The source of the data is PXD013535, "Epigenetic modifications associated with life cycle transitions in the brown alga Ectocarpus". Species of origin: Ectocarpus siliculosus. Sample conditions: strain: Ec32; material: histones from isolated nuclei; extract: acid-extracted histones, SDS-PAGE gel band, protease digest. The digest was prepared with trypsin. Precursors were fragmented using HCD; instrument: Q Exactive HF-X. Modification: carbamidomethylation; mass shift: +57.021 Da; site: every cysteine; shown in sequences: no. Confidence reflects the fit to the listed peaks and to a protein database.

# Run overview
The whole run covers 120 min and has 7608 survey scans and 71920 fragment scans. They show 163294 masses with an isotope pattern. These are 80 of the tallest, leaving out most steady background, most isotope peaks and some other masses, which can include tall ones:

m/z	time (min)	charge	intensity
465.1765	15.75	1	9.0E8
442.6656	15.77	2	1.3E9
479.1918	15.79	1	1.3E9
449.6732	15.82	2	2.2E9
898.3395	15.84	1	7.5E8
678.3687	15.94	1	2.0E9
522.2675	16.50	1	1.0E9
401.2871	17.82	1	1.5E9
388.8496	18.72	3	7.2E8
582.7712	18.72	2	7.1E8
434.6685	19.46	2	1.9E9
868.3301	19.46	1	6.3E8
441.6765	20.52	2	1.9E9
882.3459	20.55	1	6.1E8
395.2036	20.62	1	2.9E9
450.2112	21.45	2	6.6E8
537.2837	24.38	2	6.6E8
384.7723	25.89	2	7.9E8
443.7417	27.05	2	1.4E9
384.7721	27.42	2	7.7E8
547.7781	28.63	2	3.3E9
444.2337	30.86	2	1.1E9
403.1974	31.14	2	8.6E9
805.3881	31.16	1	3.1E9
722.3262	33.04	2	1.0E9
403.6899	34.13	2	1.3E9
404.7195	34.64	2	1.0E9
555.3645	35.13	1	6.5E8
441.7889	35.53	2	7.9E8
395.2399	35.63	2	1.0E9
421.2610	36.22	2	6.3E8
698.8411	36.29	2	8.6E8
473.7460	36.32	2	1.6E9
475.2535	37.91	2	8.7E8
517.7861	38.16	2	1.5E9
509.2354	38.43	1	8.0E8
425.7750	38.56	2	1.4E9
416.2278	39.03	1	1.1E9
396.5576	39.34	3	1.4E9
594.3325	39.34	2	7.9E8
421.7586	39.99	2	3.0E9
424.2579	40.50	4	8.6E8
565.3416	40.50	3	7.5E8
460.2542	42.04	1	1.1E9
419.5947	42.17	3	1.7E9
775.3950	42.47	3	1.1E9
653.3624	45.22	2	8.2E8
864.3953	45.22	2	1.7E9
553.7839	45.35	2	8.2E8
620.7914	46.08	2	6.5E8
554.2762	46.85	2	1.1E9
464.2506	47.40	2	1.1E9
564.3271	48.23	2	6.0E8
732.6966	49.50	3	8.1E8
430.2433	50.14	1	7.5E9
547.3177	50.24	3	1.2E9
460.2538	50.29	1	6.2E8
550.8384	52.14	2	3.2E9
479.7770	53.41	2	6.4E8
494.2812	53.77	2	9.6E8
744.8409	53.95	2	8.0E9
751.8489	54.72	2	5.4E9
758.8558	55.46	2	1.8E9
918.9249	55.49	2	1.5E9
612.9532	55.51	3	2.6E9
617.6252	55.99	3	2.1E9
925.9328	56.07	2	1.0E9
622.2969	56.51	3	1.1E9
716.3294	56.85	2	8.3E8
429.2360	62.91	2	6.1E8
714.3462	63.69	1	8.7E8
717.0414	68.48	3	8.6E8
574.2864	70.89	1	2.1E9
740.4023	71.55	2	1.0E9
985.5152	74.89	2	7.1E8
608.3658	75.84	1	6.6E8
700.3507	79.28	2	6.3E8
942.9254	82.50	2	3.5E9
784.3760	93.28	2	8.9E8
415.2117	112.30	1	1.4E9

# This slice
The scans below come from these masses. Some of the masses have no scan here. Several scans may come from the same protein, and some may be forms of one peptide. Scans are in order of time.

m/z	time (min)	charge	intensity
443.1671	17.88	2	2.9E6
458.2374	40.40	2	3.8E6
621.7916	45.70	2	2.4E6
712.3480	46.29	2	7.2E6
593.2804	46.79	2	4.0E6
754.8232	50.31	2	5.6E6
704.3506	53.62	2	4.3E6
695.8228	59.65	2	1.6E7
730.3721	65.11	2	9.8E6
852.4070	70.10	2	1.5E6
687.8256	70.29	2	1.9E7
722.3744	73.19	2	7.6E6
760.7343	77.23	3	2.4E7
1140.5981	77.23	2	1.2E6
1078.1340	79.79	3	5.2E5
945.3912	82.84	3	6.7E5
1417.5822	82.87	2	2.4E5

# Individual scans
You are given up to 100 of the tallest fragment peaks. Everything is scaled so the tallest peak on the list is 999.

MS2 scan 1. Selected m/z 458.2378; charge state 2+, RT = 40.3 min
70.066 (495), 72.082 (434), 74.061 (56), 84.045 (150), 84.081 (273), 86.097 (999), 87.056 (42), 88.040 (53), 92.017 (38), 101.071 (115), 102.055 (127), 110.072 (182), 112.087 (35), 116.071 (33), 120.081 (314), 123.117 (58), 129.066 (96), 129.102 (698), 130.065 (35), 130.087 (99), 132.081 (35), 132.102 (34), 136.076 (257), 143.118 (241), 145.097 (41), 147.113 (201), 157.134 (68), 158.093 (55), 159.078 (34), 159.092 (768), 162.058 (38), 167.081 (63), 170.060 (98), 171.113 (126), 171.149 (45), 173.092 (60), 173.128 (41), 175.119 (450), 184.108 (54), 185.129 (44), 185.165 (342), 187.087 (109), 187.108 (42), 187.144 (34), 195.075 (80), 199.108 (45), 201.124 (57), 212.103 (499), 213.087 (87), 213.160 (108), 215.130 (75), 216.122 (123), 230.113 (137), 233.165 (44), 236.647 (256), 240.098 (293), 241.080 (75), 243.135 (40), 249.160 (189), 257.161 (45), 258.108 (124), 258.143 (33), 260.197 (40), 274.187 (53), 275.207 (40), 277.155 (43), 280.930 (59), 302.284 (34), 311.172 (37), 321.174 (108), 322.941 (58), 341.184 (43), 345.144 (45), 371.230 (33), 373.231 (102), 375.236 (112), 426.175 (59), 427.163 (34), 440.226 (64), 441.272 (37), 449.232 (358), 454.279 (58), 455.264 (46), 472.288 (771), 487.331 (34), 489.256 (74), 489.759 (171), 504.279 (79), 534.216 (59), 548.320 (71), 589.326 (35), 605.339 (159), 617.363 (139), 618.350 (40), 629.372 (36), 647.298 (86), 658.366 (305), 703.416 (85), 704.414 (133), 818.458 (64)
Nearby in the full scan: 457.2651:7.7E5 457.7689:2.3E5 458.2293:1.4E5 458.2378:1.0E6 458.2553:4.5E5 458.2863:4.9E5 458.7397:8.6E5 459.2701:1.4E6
Fragment assignments: y1 +R = 175.119, y2 +V = 274.187, y3 +T = 375.236, y4 +P = 472.288, y4^2 = 236.647, y5 +W = 658.366, b2 +QE = 258.108, y1-NH3 = 158.093, y2-NH3 = 257.161, y4-H2O = 454.279, y4-NH3 = 455.264, y5-NH3^2 = 321.174, b2-H2O = 240.098, b2-NH3 = 241.080, b3-H2O = 426.175, b3-NH3 = 427.163, a1 = 101.071, a2 = 230.113, prec-H2O^2 = 449.232, imm(P) = 70.066, imm(V) = 72.082, imm(T) = 74.061, imm(E-H2O) = 84.045, imm(E) = 102.055, imm(R-NH3) = 112.087, imm(W) = 159.092
ID: QEWPTVR
Reliability: high, 99%
From: Alkaline phosphatase (Esi_0016_0048, D7FLI4)

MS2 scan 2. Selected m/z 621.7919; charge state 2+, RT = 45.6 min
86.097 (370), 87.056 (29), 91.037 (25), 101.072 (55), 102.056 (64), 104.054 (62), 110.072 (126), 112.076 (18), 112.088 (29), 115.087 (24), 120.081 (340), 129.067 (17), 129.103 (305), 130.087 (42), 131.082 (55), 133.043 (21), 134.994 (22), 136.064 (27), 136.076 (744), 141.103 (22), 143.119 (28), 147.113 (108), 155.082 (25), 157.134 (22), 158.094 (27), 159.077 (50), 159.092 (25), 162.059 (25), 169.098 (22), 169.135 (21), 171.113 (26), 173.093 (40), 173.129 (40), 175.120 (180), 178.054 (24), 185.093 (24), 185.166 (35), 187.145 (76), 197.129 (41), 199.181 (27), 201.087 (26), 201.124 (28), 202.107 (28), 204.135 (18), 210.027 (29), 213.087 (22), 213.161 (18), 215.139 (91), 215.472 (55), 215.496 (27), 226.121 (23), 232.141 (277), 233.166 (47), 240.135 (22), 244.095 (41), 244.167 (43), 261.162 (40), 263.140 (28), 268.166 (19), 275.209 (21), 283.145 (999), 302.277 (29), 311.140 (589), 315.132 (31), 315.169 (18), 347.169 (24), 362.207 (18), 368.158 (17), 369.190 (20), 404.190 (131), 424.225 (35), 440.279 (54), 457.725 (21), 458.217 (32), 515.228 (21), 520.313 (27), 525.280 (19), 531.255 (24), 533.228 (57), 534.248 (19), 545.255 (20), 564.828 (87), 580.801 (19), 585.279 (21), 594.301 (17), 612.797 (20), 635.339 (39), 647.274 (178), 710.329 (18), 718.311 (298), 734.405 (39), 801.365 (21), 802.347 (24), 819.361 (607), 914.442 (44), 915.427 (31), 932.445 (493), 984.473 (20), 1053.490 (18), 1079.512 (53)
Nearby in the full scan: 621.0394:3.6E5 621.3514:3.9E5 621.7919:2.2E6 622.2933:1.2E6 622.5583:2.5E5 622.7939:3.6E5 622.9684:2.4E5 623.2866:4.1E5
Fragment assignments: y1 +R = 175.120, y2 +G = 232.141, y3 +D = 347.169, y4 +G = 404.190, y5 +E = 533.228, y6 +N = 647.274, y7 +A = 718.311, y8 +T = 819.361, y9 +L = 932.445, y10 +F = 1079.512, b2 +YF = 311.140, b3 +L = 424.225, y1-NH3 = 158.094, y6-H2O^2 = 315.132, y9-H2O = 914.442, y9-NH3 = 915.427, y9-H2O^2 = 457.725, y9-NH3^2 = 458.217, y10-H2O^2 = 531.255, a2 = 283.145, internal TA-H2O = 155.082, internal TA = 173.093, internal LT-CO = 187.145, internal LT-H2O = 197.129, internal LT = 215.139, internal FL-CO = 233.166, internal NE = 244.095, internal FL = 261.162, internal FLT = 362.207, imm(L/I) = 86.097, imm(N) = 87.056, imm(E) = 102.056, imm(R-NH3) = 112.088, imm(F) = 120.081, imm(Y) = 136.076
ID: YFLTANEGDGR
Reliability: high, 99%
From: Alkaline phosphatase (Esi_0016_0048, D7FLI4)

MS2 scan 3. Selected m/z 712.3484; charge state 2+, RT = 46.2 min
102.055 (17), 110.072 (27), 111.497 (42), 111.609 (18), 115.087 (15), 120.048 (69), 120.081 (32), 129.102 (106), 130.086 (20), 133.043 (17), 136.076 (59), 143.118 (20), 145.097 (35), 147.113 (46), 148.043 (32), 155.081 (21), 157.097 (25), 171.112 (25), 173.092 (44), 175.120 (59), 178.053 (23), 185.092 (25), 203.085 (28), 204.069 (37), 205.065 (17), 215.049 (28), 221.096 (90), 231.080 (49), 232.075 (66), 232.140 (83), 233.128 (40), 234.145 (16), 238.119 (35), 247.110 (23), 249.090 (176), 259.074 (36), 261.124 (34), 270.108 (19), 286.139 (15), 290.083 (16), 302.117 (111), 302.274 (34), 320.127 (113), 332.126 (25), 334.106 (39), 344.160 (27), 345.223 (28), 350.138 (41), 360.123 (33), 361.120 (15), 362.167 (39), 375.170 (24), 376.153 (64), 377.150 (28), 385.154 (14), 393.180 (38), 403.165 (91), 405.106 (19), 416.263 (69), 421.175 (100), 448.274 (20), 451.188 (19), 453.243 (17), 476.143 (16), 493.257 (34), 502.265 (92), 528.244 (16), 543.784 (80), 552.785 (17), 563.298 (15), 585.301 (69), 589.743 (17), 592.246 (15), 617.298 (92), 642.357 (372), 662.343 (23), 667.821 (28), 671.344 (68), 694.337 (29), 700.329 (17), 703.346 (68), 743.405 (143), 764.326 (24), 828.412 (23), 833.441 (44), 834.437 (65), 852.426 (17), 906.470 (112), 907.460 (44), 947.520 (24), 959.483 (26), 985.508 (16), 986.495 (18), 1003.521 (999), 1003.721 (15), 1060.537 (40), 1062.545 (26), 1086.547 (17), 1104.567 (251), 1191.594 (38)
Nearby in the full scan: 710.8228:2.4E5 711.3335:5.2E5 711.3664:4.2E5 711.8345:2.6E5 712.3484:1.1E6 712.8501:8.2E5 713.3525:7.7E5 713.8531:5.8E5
Fragment assignments: y1 +R = 175.120, y2 +G = 232.140, y3 +L = 345.223, y4 +A = 416.263, y6 +PE = 642.357, y7 +T = 743.405, y8 +Y = 906.470, y9 +P = 1003.521, y9^2 = 502.265, y10 +T = 1104.567, y10^2 = 552.785, b2 +AT = 173.092, b3 +M[Oxidation] = 320.127, b4 +T = 421.175, y9-H2O = 985.508, y9-NH3 = 986.495, y9-H2O^2 = 493.257, y10-H2O^2 = 543.784, y11-H2O^2 = 617.298, y12-H2O^2 = 667.821, b2-H2O = 155.081, b3-H2O = 302.117, b4-H2O = 403.165, b7-H2O = 764.326, a2 = 145.097, a4 = 393.180, prec-H2O^2 = 703.346, internal LG-CO = 143.118, internal LG = 171.112, internal TM[Oxidation]-CO = 221.096, internal TM[Oxidation]-H2O = 231.080, internal PY-CO = 233.128, internal TM[Oxidation] = 249.090, internal PY = 261.124, internal TM[Oxidation]T-H2O = 332.126, internal TM[Oxidation]T = 350.138, imm(E) = 102.055, imm(Y) = 136.076
ID: ATM[Oxidation]TPYTPEALGR
Reliability: high, 99%
From: Alkaline phosphatase (Esi_0016_0048, D7FLI4)

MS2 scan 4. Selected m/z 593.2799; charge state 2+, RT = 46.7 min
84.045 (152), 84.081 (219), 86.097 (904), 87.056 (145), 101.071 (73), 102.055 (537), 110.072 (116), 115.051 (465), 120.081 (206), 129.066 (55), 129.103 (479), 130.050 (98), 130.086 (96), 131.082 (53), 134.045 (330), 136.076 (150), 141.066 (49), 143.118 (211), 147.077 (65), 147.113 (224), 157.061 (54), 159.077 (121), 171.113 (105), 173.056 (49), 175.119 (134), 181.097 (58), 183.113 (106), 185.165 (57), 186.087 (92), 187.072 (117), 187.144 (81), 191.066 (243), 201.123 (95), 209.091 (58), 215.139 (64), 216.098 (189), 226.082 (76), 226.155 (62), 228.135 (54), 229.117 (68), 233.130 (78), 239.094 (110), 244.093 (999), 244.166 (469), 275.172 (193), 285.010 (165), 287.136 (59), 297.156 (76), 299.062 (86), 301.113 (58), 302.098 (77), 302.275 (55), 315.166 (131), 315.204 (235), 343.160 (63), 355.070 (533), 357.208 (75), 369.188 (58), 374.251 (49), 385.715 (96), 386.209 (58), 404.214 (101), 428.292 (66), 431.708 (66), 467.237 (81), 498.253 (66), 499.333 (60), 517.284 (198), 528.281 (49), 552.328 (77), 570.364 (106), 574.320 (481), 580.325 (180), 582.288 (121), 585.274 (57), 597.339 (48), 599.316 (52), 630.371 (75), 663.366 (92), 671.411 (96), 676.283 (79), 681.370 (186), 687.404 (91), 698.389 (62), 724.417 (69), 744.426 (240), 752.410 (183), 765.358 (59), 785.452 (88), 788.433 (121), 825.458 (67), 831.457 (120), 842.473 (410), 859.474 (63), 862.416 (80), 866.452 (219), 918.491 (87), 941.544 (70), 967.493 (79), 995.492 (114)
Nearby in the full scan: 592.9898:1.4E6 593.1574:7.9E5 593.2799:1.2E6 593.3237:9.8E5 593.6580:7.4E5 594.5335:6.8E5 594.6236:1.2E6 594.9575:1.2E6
Fragment assignments: y1 +D = 134.045, y2 +G = 191.066, b3 +RYF = 467.237, b4 +L = 580.325, b5 +T = 681.370, b6 +A = 752.410, b7 +N = 866.452, b8 +E = 995.492, b8^2 = 498.253, y2-H2O = 173.056, y3-H2O = 302.098, b5-H2O = 663.366, a4 = 552.328, a6 = 724.417, internal TAN = 287.136, internal NEG = 301.113, imm(E-H2O) = 84.045, imm(L/I) = 86.097, imm(N) = 87.056, imm(E) = 102.055, imm(F) = 120.081, imm(Y) = 136.076
ID: RYFLTANEGD
Reliability: high, 99%
From: Alkaline phosphatase (Esi_0016_0048, D7FLI4)

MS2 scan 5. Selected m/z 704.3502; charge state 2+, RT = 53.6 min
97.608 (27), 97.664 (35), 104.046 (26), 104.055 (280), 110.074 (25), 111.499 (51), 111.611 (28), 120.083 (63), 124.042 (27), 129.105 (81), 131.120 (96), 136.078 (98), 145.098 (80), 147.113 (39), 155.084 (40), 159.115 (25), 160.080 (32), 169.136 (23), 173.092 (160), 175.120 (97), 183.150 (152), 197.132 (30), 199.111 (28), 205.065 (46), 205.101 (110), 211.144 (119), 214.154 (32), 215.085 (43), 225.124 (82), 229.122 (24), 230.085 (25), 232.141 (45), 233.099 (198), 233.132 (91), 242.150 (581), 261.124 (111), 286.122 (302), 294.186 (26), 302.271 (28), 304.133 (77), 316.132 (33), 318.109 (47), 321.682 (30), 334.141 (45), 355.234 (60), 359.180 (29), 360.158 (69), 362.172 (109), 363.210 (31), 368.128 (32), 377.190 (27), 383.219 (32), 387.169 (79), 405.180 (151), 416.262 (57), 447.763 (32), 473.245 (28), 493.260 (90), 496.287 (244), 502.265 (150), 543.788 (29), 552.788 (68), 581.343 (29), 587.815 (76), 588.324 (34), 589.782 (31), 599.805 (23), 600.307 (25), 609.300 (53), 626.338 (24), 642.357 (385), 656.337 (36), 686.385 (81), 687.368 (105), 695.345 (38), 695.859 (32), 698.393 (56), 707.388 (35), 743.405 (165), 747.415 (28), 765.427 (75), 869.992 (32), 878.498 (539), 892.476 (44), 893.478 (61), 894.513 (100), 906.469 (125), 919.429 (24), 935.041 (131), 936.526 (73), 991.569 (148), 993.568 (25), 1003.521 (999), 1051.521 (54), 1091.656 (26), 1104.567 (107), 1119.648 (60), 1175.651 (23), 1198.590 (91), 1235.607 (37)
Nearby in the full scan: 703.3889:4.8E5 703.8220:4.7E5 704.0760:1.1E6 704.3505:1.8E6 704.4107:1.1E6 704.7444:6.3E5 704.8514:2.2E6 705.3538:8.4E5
Compared with scan 3, the neutral mass is about 16.00 Da lighter. Shared peaks include that scan's y4, y6, y7, y8, y9, y9^2, y10 and y10^2. Shifted by that mass: scan 3's b3 to 304.133, b4 to 405.180.
Fragment assignments: y1 +R = 175.120, y2 +G = 232.141, y4 +AL = 416.262, y6 +PE = 642.357, y6^2 = 321.682, y7 +T = 743.405, y8 +Y = 906.469, y9 +P = 1003.521, y9^2 = 502.265, y10 +T = 1104.567, y10^2 = 552.788, y11 +M = 1235.607, b2 +AT = 173.092, b3 +M = 304.133, b4 +T = 405.180, y9-H2O^2 = 493.260, y10-H2O^2 = 543.788, y11-H2O^2 = 609.300, b2-H2O = 155.084, b3-H2O = 286.122, b4-H2O = 387.169, a2 = 145.098, prec-H2O^2 = 695.345, internal ALG = 242.150, internal PY = 261.124, internal TMT-H2O = 316.132, internal TMT = 334.141, internal TPY = 362.172, imm(M) = 104.055, imm(Y) = 136.078
ID: ATMTPYTPEALGR
Reliability: high, 99%
From: Alkaline phosphatase (Esi_0016_0048, D7FLI4)

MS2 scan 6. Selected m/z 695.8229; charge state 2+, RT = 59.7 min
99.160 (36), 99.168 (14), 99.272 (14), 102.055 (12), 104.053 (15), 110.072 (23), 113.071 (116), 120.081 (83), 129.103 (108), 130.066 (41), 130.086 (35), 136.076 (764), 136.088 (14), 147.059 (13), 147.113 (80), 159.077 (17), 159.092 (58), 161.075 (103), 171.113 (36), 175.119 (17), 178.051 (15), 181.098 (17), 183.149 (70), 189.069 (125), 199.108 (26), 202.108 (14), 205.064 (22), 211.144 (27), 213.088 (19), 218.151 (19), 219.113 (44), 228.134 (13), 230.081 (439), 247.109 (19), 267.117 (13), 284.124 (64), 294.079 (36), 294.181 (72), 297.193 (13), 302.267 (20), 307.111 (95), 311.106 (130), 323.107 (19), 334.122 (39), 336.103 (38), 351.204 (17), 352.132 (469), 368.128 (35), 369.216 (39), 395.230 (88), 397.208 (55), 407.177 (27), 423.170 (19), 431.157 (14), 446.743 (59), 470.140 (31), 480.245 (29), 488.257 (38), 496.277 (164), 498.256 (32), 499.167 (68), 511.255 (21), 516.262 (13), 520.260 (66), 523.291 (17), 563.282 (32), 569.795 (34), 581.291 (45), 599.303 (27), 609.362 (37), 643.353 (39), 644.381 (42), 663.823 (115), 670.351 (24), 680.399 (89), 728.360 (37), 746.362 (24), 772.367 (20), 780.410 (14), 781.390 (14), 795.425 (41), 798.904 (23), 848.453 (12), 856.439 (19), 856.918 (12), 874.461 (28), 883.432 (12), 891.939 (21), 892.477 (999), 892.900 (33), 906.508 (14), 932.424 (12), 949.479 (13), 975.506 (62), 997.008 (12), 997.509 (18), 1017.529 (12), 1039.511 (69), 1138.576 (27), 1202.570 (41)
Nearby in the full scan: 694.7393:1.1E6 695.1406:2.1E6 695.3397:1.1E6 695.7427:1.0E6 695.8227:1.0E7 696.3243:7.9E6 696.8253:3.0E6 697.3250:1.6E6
Fragment assignments: y1 +K = 147.113, y2 +F = 294.181, y3 +T = 395.230, y4 +T = 496.277, y5 +I = 609.362, y6 +A = 680.399, y7 +D = 795.425, y8 +P = 892.477, y8^2 = 446.743, y9 +M[Oxidation] = 1039.511, y9^2 = 520.260, y10 +Y = 1202.570, b2 +GM = 189.069, b3 +Y = 352.132, b4 +M[Oxidation] = 499.167, y1-H2O = 129.103, y1-NH3 = 130.086, y8-H2O = 874.461, y9-H2O^2 = 511.255, y10-CH4SO = 1138.576, b3-H2O = 334.122, b9-CH4SO = 932.424, a2 = 161.075, prec-CH4SO^2 = 663.823, internal PD = 213.088, internal PDA = 284.124, internal YM[Oxidation] = 311.106, internal PDAI = 397.208, internal M[Oxidation]PDA = 431.157, internal PDAIT = 498.256, internal PDAITT = 599.303, imm(M) = 104.053, imm(F) = 120.081, imm(Y) = 136.076
ID: GMYM[Oxidation]PDAITTFK
Reliability: high, 99%
From: Alkaline phosphatase (Esi_0016_0048, D7FLI4)

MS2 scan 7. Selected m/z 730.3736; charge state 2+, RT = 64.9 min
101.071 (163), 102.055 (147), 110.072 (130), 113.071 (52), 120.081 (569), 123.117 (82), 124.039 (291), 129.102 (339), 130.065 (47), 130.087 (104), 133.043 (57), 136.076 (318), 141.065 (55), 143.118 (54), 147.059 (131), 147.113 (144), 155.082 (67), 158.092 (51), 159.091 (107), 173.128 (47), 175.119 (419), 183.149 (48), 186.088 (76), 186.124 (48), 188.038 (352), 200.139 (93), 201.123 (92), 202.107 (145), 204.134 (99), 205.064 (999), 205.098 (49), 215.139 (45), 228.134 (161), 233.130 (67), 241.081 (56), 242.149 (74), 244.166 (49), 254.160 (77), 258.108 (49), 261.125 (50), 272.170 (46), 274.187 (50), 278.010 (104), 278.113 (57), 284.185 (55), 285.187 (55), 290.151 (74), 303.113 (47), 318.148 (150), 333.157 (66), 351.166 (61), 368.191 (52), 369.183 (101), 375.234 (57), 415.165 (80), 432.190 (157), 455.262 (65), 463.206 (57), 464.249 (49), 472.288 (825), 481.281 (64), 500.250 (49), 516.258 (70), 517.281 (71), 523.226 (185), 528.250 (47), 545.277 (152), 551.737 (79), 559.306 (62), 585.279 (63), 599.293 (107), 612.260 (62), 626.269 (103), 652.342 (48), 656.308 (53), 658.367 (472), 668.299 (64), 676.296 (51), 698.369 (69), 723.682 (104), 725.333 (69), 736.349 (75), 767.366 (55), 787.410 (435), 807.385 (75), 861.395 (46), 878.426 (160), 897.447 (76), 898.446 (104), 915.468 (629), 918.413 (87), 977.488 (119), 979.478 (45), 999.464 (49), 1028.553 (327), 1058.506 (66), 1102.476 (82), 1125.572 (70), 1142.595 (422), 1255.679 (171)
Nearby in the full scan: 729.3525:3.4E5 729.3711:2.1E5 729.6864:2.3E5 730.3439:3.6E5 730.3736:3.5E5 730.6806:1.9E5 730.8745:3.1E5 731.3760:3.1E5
Relative to scan 1, the neutral mass is about 544.27 Da heavier. Recurring here: scan 1's y1, y2, y3, y4 and y5.
Fragment assignments: y1 +R = 175.119, y2 +V = 274.187, y3 +T = 375.234, y4 +P = 472.288, y5 +W = 658.367, y6 +E = 787.410, y7 +Q = 915.468, y8 +L = 1028.553, y9 +N = 1142.595, y10 +I = 1255.679, b2 +GM[Oxidation] = 205.064, b3 +I = 318.148, b4 +N = 432.190, b5 +L = 545.277, y1-NH3 = 158.092, y4-NH3 = 455.262, y7-NH3 = 898.446, y9-NH3 = 1125.572, b2-CH4SO = 141.065, b4-CH4SO = 368.191, b4-NH3 = 415.165, b5-NH3 = 528.250, b6-NH3 = 656.308, a3 = 290.151, a5 = 517.281, prec-CH4SO^2 = 698.369, internal TV-CO = 173.128, internal IN-CO = 200.139, internal TV = 201.123, internal IN = 228.134, internal M[Oxidation]I-CO = 233.130, internal LQ = 242.149, internal QE = 258.108, internal M[Oxidation]I = 261.125, imm(Q) = 101.071, imm(E) = 102.055, imm(W) = 159.091
ID: GM[Oxidation]INLQEWPTVR
Reliability: high, 99%
From: Alkaline phosphatase (Esi_0016_0048, D7FLI4)

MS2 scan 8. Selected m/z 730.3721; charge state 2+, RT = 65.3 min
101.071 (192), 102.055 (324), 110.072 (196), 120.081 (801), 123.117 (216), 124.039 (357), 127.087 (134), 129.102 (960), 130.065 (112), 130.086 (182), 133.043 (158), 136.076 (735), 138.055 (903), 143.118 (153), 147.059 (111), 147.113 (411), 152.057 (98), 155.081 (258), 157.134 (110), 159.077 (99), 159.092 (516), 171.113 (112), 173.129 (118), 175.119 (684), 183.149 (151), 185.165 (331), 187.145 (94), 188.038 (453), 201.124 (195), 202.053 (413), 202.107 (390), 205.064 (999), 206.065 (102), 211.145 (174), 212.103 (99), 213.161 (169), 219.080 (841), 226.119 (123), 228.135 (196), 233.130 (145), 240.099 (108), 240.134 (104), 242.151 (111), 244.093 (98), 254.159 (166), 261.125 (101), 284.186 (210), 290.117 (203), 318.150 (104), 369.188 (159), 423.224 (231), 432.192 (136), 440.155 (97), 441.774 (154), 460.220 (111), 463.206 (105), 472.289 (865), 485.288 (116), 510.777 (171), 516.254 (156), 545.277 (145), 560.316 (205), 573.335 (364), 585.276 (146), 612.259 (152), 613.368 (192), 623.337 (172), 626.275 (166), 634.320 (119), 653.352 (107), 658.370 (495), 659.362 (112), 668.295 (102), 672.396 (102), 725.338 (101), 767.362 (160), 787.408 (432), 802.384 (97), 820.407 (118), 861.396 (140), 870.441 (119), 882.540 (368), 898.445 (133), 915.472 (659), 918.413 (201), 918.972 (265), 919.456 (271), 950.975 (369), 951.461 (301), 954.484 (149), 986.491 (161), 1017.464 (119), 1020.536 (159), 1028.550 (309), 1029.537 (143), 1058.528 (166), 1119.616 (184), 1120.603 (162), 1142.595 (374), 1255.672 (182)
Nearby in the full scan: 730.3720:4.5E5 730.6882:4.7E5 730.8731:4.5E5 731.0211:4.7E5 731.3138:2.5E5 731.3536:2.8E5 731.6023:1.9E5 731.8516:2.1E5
The same precursor as scan 7 and at about the same time. Shared peaks include scan 7's y1, y4, y5, y6, y7, y8, y9 and y10.
Fragment assignments: y1 +R = 175.119, y4 +PTV = 472.289, y5 +W = 658.370, y6 +E = 787.408, y7 +Q = 915.472, y8 +L = 1028.550, y9 +N = 1142.595, y10 +I = 1255.672, b2 +GM[Oxidation] = 205.064, b3 +I = 318.150, b4 +N = 432.192, b5 +L = 545.277, b7 +QE = 802.384, y7-NH3 = 898.445, imm(Q) = 101.071, imm(E) = 102.055, imm(W) = 159.092
ID: GM[Oxidation]INLQEWPTVR
Reliability: high, 99%
From: Alkaline phosphatase (Esi_0016_0048, D7FLI4)

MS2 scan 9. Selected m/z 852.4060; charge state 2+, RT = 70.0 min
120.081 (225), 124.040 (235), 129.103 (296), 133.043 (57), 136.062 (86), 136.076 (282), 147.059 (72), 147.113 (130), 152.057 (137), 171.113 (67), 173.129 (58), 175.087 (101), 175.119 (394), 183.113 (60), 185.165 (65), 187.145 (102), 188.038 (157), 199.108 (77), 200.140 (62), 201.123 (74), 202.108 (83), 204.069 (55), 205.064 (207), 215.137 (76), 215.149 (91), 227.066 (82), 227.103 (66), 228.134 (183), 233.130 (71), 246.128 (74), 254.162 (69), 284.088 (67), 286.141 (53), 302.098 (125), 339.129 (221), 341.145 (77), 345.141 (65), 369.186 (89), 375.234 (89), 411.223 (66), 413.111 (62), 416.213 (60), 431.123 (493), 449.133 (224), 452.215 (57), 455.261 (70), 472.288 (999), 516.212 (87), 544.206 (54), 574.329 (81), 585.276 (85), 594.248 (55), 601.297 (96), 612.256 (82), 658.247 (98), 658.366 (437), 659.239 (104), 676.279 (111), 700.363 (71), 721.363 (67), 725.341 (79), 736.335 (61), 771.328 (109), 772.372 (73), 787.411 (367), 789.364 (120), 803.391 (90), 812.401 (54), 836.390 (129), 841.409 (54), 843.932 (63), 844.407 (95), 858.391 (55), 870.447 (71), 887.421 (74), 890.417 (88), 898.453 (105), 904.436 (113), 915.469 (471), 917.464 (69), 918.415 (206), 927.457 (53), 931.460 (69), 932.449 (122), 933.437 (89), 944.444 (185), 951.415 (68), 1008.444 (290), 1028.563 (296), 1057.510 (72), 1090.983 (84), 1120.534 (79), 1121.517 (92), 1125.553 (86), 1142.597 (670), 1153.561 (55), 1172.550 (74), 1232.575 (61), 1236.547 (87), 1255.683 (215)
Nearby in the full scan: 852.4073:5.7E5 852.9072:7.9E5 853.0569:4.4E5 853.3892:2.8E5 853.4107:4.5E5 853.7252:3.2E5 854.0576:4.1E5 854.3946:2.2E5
Compared with scan 7, the neutral mass is about 244.06 Da heavier. Shared peaks include scan 7's y3, y4, y5, y6, y7, y8, y9 and y10. Moved by the same mass: scan 7's b2 to 449.133 (b4 here).
Fragment assignments: y1 +R = 175.119, y3 +TV = 375.234, y4 +P = 472.288, y5 +W = 658.366, y6 +E = 787.411, y7 +Q = 915.469, y8 +L = 1028.563, y9 +N = 1142.597, y10 +I = 1255.683, b3 +EDG = 302.098, b4 +M[Oxidation] = 449.133, y4-NH3 = 455.261, y7-NH3 = 898.453, y12-H2O^2 = 721.363, b2-H2O = 227.066, b3-H2O = 284.088, b4-H2O = 431.123, b5-H2O = 544.206, b6-H2O = 658.247, b6-NH3 = 659.239, b7-H2O = 771.328, internal PT-CO = 171.113, internal TV-CO = 173.129, internal TV-H2O = 183.113, internal PT = 199.108, internal IN-CO = 200.140, internal TV = 201.123, internal GM[Oxidation] = 205.064, internal IN = 228.134
ID: EDGM[Oxidation]INLQEWPTVR
Reliability: high, 99%
From: Alkaline phosphatase (Esi_0016_0048, D7FLI4)

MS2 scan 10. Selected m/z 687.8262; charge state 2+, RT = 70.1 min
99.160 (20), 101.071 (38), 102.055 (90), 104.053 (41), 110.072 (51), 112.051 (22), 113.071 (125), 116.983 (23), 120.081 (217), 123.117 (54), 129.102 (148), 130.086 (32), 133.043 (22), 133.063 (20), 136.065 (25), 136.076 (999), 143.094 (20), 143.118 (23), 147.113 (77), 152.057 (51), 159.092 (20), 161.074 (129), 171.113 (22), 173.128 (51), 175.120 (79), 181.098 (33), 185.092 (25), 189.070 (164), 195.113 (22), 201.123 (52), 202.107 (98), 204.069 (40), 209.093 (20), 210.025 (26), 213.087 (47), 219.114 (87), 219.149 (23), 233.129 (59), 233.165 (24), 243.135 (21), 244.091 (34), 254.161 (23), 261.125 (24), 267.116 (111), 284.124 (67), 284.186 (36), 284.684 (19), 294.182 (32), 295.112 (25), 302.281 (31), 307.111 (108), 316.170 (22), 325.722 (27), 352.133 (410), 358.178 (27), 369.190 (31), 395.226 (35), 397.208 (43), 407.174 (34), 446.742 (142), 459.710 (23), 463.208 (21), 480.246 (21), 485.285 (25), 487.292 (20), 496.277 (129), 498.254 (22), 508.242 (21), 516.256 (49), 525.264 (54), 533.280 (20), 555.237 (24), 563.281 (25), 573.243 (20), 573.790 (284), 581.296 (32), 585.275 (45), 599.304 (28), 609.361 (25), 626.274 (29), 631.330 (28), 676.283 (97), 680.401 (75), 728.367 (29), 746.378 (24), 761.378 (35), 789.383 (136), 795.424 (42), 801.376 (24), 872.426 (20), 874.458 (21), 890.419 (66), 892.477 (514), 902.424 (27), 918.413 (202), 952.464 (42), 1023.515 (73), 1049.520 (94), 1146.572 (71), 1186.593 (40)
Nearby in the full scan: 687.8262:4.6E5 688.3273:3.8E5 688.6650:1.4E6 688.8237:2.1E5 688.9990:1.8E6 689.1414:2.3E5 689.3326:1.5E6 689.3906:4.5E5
Against scan 6, the neutral mass is about 15.99 Da lighter. Shared peaks include scan 6's y2, y3, y4, y5, y6, y7, y8 and y8^2. Moved by the same mass: scan 6's y9 to 1023.515, y10 to 1186.593.
Fragment assignments: y1 +K = 147.113, y2 +F = 294.182, y3 +T = 395.226, y4 +T = 496.277, y5 +I = 609.361, y6 +A = 680.401, y7 +D = 795.424, y8 +P = 892.477, y8^2 = 446.742, y9 +M = 1023.515, y10 +Y = 1186.593, b2 +GM = 189.070, b3 +Y = 352.133, y1-H2O = 129.102, y1-NH3 = 130.086, y8-H2O = 874.458, y10-NH3^2 = 585.275, a2 = 161.074, internal PD-CO = 185.092, internal PD = 213.087, internal MY-CO = 267.116, internal PDA = 284.124, internal MY = 295.112, internal PDAI = 397.208, internal PDAIT = 498.254, internal PDAITT = 599.304, imm(M) = 104.053, imm(F) = 120.081, imm(Y) = 136.076
ID: GMYMPDAITTFK
Reliability: high, 99%
From: Alkaline phosphatase (Esi_0016_0048, D7FLI4)

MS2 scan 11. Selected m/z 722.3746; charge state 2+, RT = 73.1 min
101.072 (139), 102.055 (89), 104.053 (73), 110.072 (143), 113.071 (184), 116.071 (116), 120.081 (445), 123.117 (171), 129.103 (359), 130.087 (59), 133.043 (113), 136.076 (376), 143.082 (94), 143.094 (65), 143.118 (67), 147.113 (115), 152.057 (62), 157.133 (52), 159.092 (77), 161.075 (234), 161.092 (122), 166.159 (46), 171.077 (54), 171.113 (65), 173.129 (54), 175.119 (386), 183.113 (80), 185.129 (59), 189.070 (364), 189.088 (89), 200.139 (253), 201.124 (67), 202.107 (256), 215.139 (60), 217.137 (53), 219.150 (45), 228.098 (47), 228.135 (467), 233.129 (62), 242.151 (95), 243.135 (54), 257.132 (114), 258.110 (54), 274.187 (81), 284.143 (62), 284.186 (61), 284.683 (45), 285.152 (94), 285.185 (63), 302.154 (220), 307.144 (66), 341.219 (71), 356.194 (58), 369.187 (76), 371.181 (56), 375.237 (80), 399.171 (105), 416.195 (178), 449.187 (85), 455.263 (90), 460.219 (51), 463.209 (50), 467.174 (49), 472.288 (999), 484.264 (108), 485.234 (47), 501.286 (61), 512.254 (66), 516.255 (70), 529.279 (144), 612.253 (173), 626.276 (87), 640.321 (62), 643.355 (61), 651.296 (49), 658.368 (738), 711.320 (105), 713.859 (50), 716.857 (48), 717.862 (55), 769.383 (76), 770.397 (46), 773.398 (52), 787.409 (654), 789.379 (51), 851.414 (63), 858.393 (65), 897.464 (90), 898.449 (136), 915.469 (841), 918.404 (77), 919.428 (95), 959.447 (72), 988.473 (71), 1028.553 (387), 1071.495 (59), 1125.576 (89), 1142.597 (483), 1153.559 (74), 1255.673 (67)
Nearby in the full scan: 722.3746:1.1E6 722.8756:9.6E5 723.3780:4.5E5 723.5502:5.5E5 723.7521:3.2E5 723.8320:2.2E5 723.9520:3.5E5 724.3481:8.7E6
Compared with scan 8, this peptide measures about 16.00 Da lighter. Recurring here: that scan's y1, y4, y5, y6, y7, y8, y9 and y10. Shifted by that mass: scan 8's b2 to 189.070, b3 to 302.154, b4 to 416.195, b5 to 529.279.
Fragment assignments: y1 +R = 175.119, y2 +V = 274.187, y3 +T = 375.237, y4 +P = 472.288, y5 +W = 658.368, y6 +E = 787.409, y7 +Q = 915.469, y8 +L = 1028.553, y9 +N = 1142.597, y10 +I = 1255.673, b2 +GM = 189.070, b3 +I = 302.154, b4 +N = 416.195, b5 +L = 529.279, y4-NH3 = 455.263, y7-H2O = 897.464, y7-NH3 = 898.449, y9-NH3 = 1125.576, b3-H2O = 284.143, b4-NH3 = 399.171, b5-NH3 = 512.254, a2 = 161.075, a5 = 501.286, prec-NH3^2 = 713.859, internal TV-CO = 173.129, internal TV-H2O = 183.113, internal IN-CO = 200.139, internal TV = 201.124, internal IN = 228.135, internal LQ = 242.151, internal QE = 258.110, internal INL = 341.219, internal NLQ = 356.194, internal NLQE = 485.234, imm(Q) = 101.072, imm(E) = 102.055, imm(M) = 104.053, imm(W) = 159.092
ID: GMINLQEWPTVR
Reliability: high, 99%
From: Alkaline phosphatase (Esi_0016_0048, D7FLI4)

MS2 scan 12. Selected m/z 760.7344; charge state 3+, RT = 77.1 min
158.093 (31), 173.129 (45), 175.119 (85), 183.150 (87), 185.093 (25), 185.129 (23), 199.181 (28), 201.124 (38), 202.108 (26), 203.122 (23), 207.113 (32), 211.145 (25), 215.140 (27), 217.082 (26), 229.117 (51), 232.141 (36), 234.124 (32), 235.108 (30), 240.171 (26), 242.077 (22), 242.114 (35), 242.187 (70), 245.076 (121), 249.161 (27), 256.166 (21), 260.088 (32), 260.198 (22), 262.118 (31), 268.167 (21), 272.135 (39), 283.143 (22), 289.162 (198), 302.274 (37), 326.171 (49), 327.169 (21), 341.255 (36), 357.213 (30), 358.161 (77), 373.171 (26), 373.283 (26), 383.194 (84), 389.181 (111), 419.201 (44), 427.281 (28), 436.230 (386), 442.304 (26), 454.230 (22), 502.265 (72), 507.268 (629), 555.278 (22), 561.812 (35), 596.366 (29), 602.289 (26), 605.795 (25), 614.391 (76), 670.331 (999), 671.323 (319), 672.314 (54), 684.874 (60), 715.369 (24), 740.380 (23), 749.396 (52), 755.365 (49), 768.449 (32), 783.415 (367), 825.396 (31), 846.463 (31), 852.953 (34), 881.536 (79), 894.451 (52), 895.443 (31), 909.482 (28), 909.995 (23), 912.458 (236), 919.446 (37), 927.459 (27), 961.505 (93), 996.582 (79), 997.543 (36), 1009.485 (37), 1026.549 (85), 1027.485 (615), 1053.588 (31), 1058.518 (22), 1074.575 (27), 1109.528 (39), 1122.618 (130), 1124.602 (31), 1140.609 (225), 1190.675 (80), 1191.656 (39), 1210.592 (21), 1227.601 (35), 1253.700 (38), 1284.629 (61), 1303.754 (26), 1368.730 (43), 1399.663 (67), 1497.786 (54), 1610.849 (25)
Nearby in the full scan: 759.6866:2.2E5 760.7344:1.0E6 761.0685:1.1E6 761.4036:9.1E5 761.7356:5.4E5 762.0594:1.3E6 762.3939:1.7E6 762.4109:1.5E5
Fragment assignments: y1 +R = 175.119, y2 +G = 232.141, y3 +G = 289.162, y4 +F = 436.230, y5 +A = 507.268, y6 +Y = 670.331, y7 +L = 783.415, y8 +E = 912.458, y9 +D = 1027.485, y11 +SI = 1227.601, y12 +G = 1284.629, y13 +D = 1399.663, b2 +LK = 242.187, b3 +V = 341.255, b4 +T = 442.304, b6 +TA = 614.391, b8 +GP = 768.449, b9 +I = 881.536, b10 +D = 996.582, b11 +G = 1053.588, b12 +S = 1140.609, b13 +I = 1253.700, b14 +D = 1368.730, b14^2 = 684.874, b15 +E = 1497.786, b15^2 = 749.396, b16 +L = 1610.849, y1-NH3 = 158.093, y3-NH3 = 272.135, y4-NH3 = 419.201, y8-H2O = 894.451, y8-NH3 = 895.443, y9-H2O = 1009.485, y11-NH3 = 1210.592, y11-NH3^2 = 605.795, y16-NH3^2 = 825.396, b6-H2O = 596.366, b12-H2O = 1122.618, b12-H2O^2 = 561.812, b15-H2O^2 = 740.380, internal VT-CO = 173.129, internal PI-CO = 183.150, internal VT = 201.124, internal YA-CO = 207.113, internal PI = 211.145, internal DE-CO = 217.082, internal ID = 229.117, internal YA = 235.108, internal DGS-H2O = 242.077, internal DE = 245.076, internal DGS = 260.088, internal FGG = 262.118, internal GPI = 268.167, internal PID = 326.171, internal TAGP = 327.169, internal IDE = 358.161, internal IDGS = 373.171, internal GPID = 383.194
ID: LKVTTAGPIDGSIDELYAFGGR
Reliability: high, 99%
From: Alkaline phosphatase (Esi_0016_0048, D7FLI4)

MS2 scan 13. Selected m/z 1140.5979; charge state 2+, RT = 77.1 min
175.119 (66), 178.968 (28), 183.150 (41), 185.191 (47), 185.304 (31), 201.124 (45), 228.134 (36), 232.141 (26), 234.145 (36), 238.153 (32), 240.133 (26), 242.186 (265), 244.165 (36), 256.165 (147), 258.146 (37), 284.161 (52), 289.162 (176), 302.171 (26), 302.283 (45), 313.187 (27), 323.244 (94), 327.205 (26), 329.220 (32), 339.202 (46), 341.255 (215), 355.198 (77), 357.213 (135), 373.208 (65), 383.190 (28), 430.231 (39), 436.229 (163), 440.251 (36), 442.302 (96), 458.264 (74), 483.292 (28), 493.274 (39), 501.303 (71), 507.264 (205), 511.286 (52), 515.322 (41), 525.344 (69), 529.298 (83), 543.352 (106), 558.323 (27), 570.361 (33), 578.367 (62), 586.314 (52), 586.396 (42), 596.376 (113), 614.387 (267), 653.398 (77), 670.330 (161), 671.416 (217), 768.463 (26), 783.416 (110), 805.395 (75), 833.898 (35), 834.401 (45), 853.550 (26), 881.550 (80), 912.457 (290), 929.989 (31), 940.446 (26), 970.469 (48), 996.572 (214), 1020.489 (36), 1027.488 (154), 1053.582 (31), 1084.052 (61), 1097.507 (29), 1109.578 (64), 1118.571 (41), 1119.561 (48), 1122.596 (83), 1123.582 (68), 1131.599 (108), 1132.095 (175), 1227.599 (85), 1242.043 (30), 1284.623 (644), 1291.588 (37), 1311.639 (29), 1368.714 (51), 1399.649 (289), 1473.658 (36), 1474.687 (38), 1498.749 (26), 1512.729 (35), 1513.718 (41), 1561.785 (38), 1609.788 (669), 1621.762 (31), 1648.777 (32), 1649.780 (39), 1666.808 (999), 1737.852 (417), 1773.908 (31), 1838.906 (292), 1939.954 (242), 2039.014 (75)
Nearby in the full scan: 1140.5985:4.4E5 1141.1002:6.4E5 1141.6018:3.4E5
The same neutral mass as scan 12, at another charge and at about the same time. Recurring here: that scan's y5, y6, y7, y8, y9, y11, y12 and y13.
Fragment assignments: y1 +R = 175.119, y2 +G = 232.141, y3 +G = 289.162, y4 +F = 436.229, y5 +A = 507.264, y6 +Y = 670.330, y7 +L = 783.416, y8 +E = 912.457, y9 +D = 1027.488, y11 +SI = 1227.599, y12 +G = 1284.623, y13 +D = 1399.649, y14 +I = 1512.729, y15 +P = 1609.788, y15^2 = 805.395, y16 +G = 1666.808, y16^2 = 833.898, y17 +A = 1737.852, y18 +T = 1838.906, y19 +T = 1939.954, y19^2 = 970.469, y20 +V = 2039.014, y21^2 +K = 1084.052, b2 +LK = 242.186, b3 +V = 341.255, b4 +T = 442.302, b5 +T = 543.352, b6 +A = 614.387, b7 +G = 671.416, b8 +P = 768.463, b9 +I = 881.550, b10 +D = 996.572, b11 +G = 1053.582, b17 = 1773.908, y16-H2O = 1648.777, y16-NH3 = 1649.780, b3-H2O = 323.244, b5-H2O = 525.344, b6-H2O = 596.376, b7-H2O = 653.398, a6 = 586.396, a9 = 853.550, prec-H2O^2 = 1131.599, prec-NH3^2 = 1132.095, internal VT = 201.124, internal GSI-H2O = 240.133, internal GSI = 258.146, internal VTT-H2O = 284.161, internal VTT = 302.171, internal KVT = 329.220, internal AGPI = 339.202, internal VTTA = 373.208, internal GPID = 383.190, y16^2+i = 834.401
ID: LKVTTAGPIDGSIDELYAFGGR
Reliability: high, 99%
From: Alkaline phosphatase (Esi_0016_0048, D7FLI4)

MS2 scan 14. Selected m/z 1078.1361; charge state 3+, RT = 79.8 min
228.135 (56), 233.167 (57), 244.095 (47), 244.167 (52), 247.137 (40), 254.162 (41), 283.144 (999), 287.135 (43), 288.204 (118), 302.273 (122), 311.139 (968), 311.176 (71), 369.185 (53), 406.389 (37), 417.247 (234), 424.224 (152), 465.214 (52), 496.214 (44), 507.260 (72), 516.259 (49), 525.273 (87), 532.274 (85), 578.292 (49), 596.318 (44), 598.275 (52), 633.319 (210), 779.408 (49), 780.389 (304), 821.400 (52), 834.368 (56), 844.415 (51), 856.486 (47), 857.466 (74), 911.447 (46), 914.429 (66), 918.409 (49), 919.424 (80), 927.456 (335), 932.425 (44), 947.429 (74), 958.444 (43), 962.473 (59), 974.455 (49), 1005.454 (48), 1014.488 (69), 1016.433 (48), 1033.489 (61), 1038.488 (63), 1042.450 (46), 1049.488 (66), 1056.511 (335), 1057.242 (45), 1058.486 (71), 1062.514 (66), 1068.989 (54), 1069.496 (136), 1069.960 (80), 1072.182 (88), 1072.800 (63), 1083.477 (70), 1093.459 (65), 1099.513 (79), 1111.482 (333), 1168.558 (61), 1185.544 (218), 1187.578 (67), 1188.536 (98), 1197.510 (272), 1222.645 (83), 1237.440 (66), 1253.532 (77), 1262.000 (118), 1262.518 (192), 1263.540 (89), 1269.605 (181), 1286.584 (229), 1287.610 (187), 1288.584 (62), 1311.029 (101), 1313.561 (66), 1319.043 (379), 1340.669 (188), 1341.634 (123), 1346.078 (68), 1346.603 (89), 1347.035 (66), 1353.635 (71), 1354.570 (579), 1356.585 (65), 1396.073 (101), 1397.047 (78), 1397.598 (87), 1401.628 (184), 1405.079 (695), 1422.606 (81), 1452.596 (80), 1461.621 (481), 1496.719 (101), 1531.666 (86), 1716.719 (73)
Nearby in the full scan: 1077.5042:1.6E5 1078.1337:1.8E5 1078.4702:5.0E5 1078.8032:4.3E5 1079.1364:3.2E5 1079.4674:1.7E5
Fragment assignments: y2 +IR = 288.204, y3 +E = 417.247, y4 +D = 532.274, y5 +T = 633.319, y6 +F = 780.389, y7 +F = 927.456, y8 +E = 1056.511, y9 +E = 1185.544, y10 +T = 1286.584, y11 +D = 1401.628, y14 +GEE = 1716.719, y18^2 = 1111.482, y20^2 +GD = 1197.510, y22^2 +NE = 1319.043, y23^2 +A = 1354.570, y24^2 +T = 1405.079, y25^2 +L = 1461.621, b2 +YF = 311.139, b3 +L = 424.224, b4 +T = 525.273, b5 +A = 596.318, y8-H2O = 1038.488, y21-NH3^2 = 1253.532, y23-NH3^2 = 1346.078, y24-H2O^2 = 1396.073, b4-H2O = 507.260, b5-H2O = 578.292, a2 = 283.144, internal NE = 244.095, internal TAN = 287.135
ID: YFLTANEGDGREYGEEDTEEFFTDEIR
Reliability: high, 99%
From: Alkaline phosphatase (Esi_0016_0048, D7FLI4)

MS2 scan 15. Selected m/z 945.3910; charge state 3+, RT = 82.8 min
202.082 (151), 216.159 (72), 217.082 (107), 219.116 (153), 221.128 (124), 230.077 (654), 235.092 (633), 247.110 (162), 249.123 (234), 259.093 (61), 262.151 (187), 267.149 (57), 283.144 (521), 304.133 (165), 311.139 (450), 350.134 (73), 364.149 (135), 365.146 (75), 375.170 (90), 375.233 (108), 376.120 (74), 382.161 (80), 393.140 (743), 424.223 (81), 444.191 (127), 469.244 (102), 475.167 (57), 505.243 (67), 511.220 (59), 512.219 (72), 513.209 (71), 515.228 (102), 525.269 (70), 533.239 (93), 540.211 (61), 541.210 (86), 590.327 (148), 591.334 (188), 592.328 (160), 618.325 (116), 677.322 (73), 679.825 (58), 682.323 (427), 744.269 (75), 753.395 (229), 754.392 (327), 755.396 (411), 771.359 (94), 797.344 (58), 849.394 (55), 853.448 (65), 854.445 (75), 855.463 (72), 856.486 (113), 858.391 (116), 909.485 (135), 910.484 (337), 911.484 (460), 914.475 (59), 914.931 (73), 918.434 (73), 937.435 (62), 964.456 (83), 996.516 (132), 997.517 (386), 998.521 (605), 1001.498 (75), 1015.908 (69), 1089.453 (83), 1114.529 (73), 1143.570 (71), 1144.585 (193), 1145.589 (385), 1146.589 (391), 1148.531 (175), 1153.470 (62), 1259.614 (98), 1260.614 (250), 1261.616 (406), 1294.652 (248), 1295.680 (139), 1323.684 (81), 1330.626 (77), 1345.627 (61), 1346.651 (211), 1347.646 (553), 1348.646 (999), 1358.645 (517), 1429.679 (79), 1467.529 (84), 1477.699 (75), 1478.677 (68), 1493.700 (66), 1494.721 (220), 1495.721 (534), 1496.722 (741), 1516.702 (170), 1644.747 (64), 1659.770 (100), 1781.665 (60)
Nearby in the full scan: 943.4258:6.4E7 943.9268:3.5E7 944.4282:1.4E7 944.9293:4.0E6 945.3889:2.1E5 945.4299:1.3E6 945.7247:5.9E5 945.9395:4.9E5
Relative to scan 14, this peptide measures about 398.24 Da lighter. The peaks in common include scan 14's b2, b3 and b4. Shifted by that mass: that scan's y6 to 382.161 (y3 here).
Fragment assignments: y2 +TD = 235.092, y3 +F = 382.161, b2 +YF = 311.139, b3 +L = 424.223, b4 +T = 525.269, b20^2 = 1153.470, y2-H2O = 217.082, y3-H2O = 364.149, y4-H2O = 511.220, b18-NH3^2 = 1015.908, a2 = 283.144
ID: YFLTANEGDGREYGEEDTEEFFTD
Reliability: fairly high, 90%
From: Alkaline phosphatase (Esi_0016_0048, D7FLI4)

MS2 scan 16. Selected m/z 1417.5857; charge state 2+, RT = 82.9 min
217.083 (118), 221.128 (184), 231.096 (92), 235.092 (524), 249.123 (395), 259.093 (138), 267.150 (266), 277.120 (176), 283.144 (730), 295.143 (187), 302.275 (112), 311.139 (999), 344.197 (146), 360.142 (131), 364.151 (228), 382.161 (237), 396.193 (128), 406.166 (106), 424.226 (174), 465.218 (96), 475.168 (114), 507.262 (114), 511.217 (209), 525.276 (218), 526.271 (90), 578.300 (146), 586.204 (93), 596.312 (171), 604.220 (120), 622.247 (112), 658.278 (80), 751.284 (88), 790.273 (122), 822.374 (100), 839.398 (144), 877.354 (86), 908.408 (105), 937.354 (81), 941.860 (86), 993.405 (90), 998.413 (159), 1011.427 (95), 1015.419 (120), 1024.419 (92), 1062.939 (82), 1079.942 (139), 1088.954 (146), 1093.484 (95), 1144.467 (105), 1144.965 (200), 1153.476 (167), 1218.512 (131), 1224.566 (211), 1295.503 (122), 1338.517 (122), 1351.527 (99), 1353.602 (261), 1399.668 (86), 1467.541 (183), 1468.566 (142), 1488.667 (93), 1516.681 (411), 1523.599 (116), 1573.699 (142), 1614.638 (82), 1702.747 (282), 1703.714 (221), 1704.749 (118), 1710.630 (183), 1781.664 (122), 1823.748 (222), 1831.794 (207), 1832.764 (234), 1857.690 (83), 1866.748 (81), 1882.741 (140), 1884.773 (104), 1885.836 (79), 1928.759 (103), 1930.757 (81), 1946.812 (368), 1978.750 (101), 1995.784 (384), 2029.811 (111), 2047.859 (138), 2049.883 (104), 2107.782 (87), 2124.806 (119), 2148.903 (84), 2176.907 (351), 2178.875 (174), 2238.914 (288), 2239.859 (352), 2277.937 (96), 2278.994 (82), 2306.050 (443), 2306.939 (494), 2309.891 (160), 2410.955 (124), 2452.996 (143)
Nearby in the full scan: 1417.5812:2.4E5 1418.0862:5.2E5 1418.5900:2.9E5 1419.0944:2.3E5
The same neutral mass as scan 15, in a different charge state and at about the same time. The peaks in common include that scan's b2, b3, b4, b20^2, y2 and y3.
Fragment assignments: y2 +TD = 235.092, y3 +F = 382.161, y5 +EF = 658.278, y15 = 1823.748, y17 +GD = 1995.784, y18 +E = 2124.806, y20 +AN = 2309.891, y21 +T = 2410.955, b2 +YF = 311.139, b3 +L = 424.226, b4 +T = 525.276, b5 +A = 596.312, b7 +NE = 839.398, b9 +GD = 1011.427, b11 +GR = 1224.566, b12 +E = 1353.602, b13 +Y = 1516.681, b14 +G = 1573.699, b15 +E = 1702.747, b16 +E = 1831.794, b17 +D = 1946.812, b18 +T = 2047.859, b18^2 = 1024.419, b19 +E = 2176.907, b19^2 = 1088.954, b20^2 +E = 1153.476, b21 +F = 2452.996, y2-H2O = 217.083, y3-H2O = 364.151, y4-H2O = 511.217, y17-NH3 = 1978.750, y18-NH3 = 2107.782, b4-H2O = 507.262, b5-H2O = 578.300, b7-NH3 = 822.374, b18-H2O^2 = 1015.419, b19-H2O^2 = 1079.942, b20-H2O^2 = 1144.467, b20-NH3^2 = 1144.965, b21-NH3^2 = 1218.512, a2 = 283.144, a19 = 2148.903, internal FT-CO = 221.128, internal FT = 249.123, internal EE = 259.093, internal FF-CO = 267.150, internal EF = 277.120, internal FF = 295.143, internal TEE = 360.142, internal FFT = 396.193, internal EEDT = 475.168
ID: YFLTANEGDGREYGEEDTEEFFTD
Reliability: high, 99%
From: Alkaline phosphatase (Esi_0016_0048, D7FLI4)

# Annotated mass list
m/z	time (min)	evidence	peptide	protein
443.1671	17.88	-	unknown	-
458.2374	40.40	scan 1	QEWPTVR	Alkaline phosphatase (D7FLI4)
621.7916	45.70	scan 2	YFLTANEGDGR	Alkaline phosphatase (D7FLI4)
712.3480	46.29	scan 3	ATM[Oxidation]TPYTPEALGR	Alkaline phosphatase (D7FLI4)
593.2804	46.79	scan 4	RYFLTANEGD	Alkaline phosphatase (D7FLI4)
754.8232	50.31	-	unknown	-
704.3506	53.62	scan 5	ATMTPYTPEALGR	Alkaline phosphatase (D7FLI4)
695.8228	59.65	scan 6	GMYM[Oxidation]PDAITTFK	Alkaline phosphatase (D7FLI4)
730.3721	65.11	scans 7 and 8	GM[Oxidation]INLQEWPTVR	Alkaline phosphatase (D7FLI4)
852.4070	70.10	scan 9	EDGM[Oxidation]INLQEWPTVR	Alkaline phosphatase (D7FLI4)
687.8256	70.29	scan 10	GMYMPDAITTFK	Alkaline phosphatase (D7FLI4)
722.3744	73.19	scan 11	GMINLQEWPTVR	Alkaline phosphatase (D7FLI4)
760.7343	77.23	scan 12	LKVTTAGPIDGSIDELYAFGGR	Alkaline phosphatase (D7FLI4)
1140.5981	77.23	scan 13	LKVTTAGPIDGSIDELYAFGGR	Alkaline phosphatase (D7FLI4)
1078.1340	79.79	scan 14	YFLTANEGDGREYGEEDTEEFFTDEIR	Alkaline phosphatase (D7FLI4)
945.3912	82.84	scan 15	YFLTANEGDGREYGEEDTEEFFTD	Alkaline phosphatase (D7FLI4)
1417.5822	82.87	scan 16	YFLTANEGDGREYGEEDTEEFFTD	Alkaline phosphatase (D7FLI4)

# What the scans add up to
- Scans 1, 2, 3, 4, 5, 6, 7, 8, 9, 10, 11, 12, 13, 14, 15 and 16: 10 peptides of Alkaline phosphatase (Esi_0016_0048, D7FLI4). These scans cover residues 258-283, 288-315 and 327-361 of its 503 residues.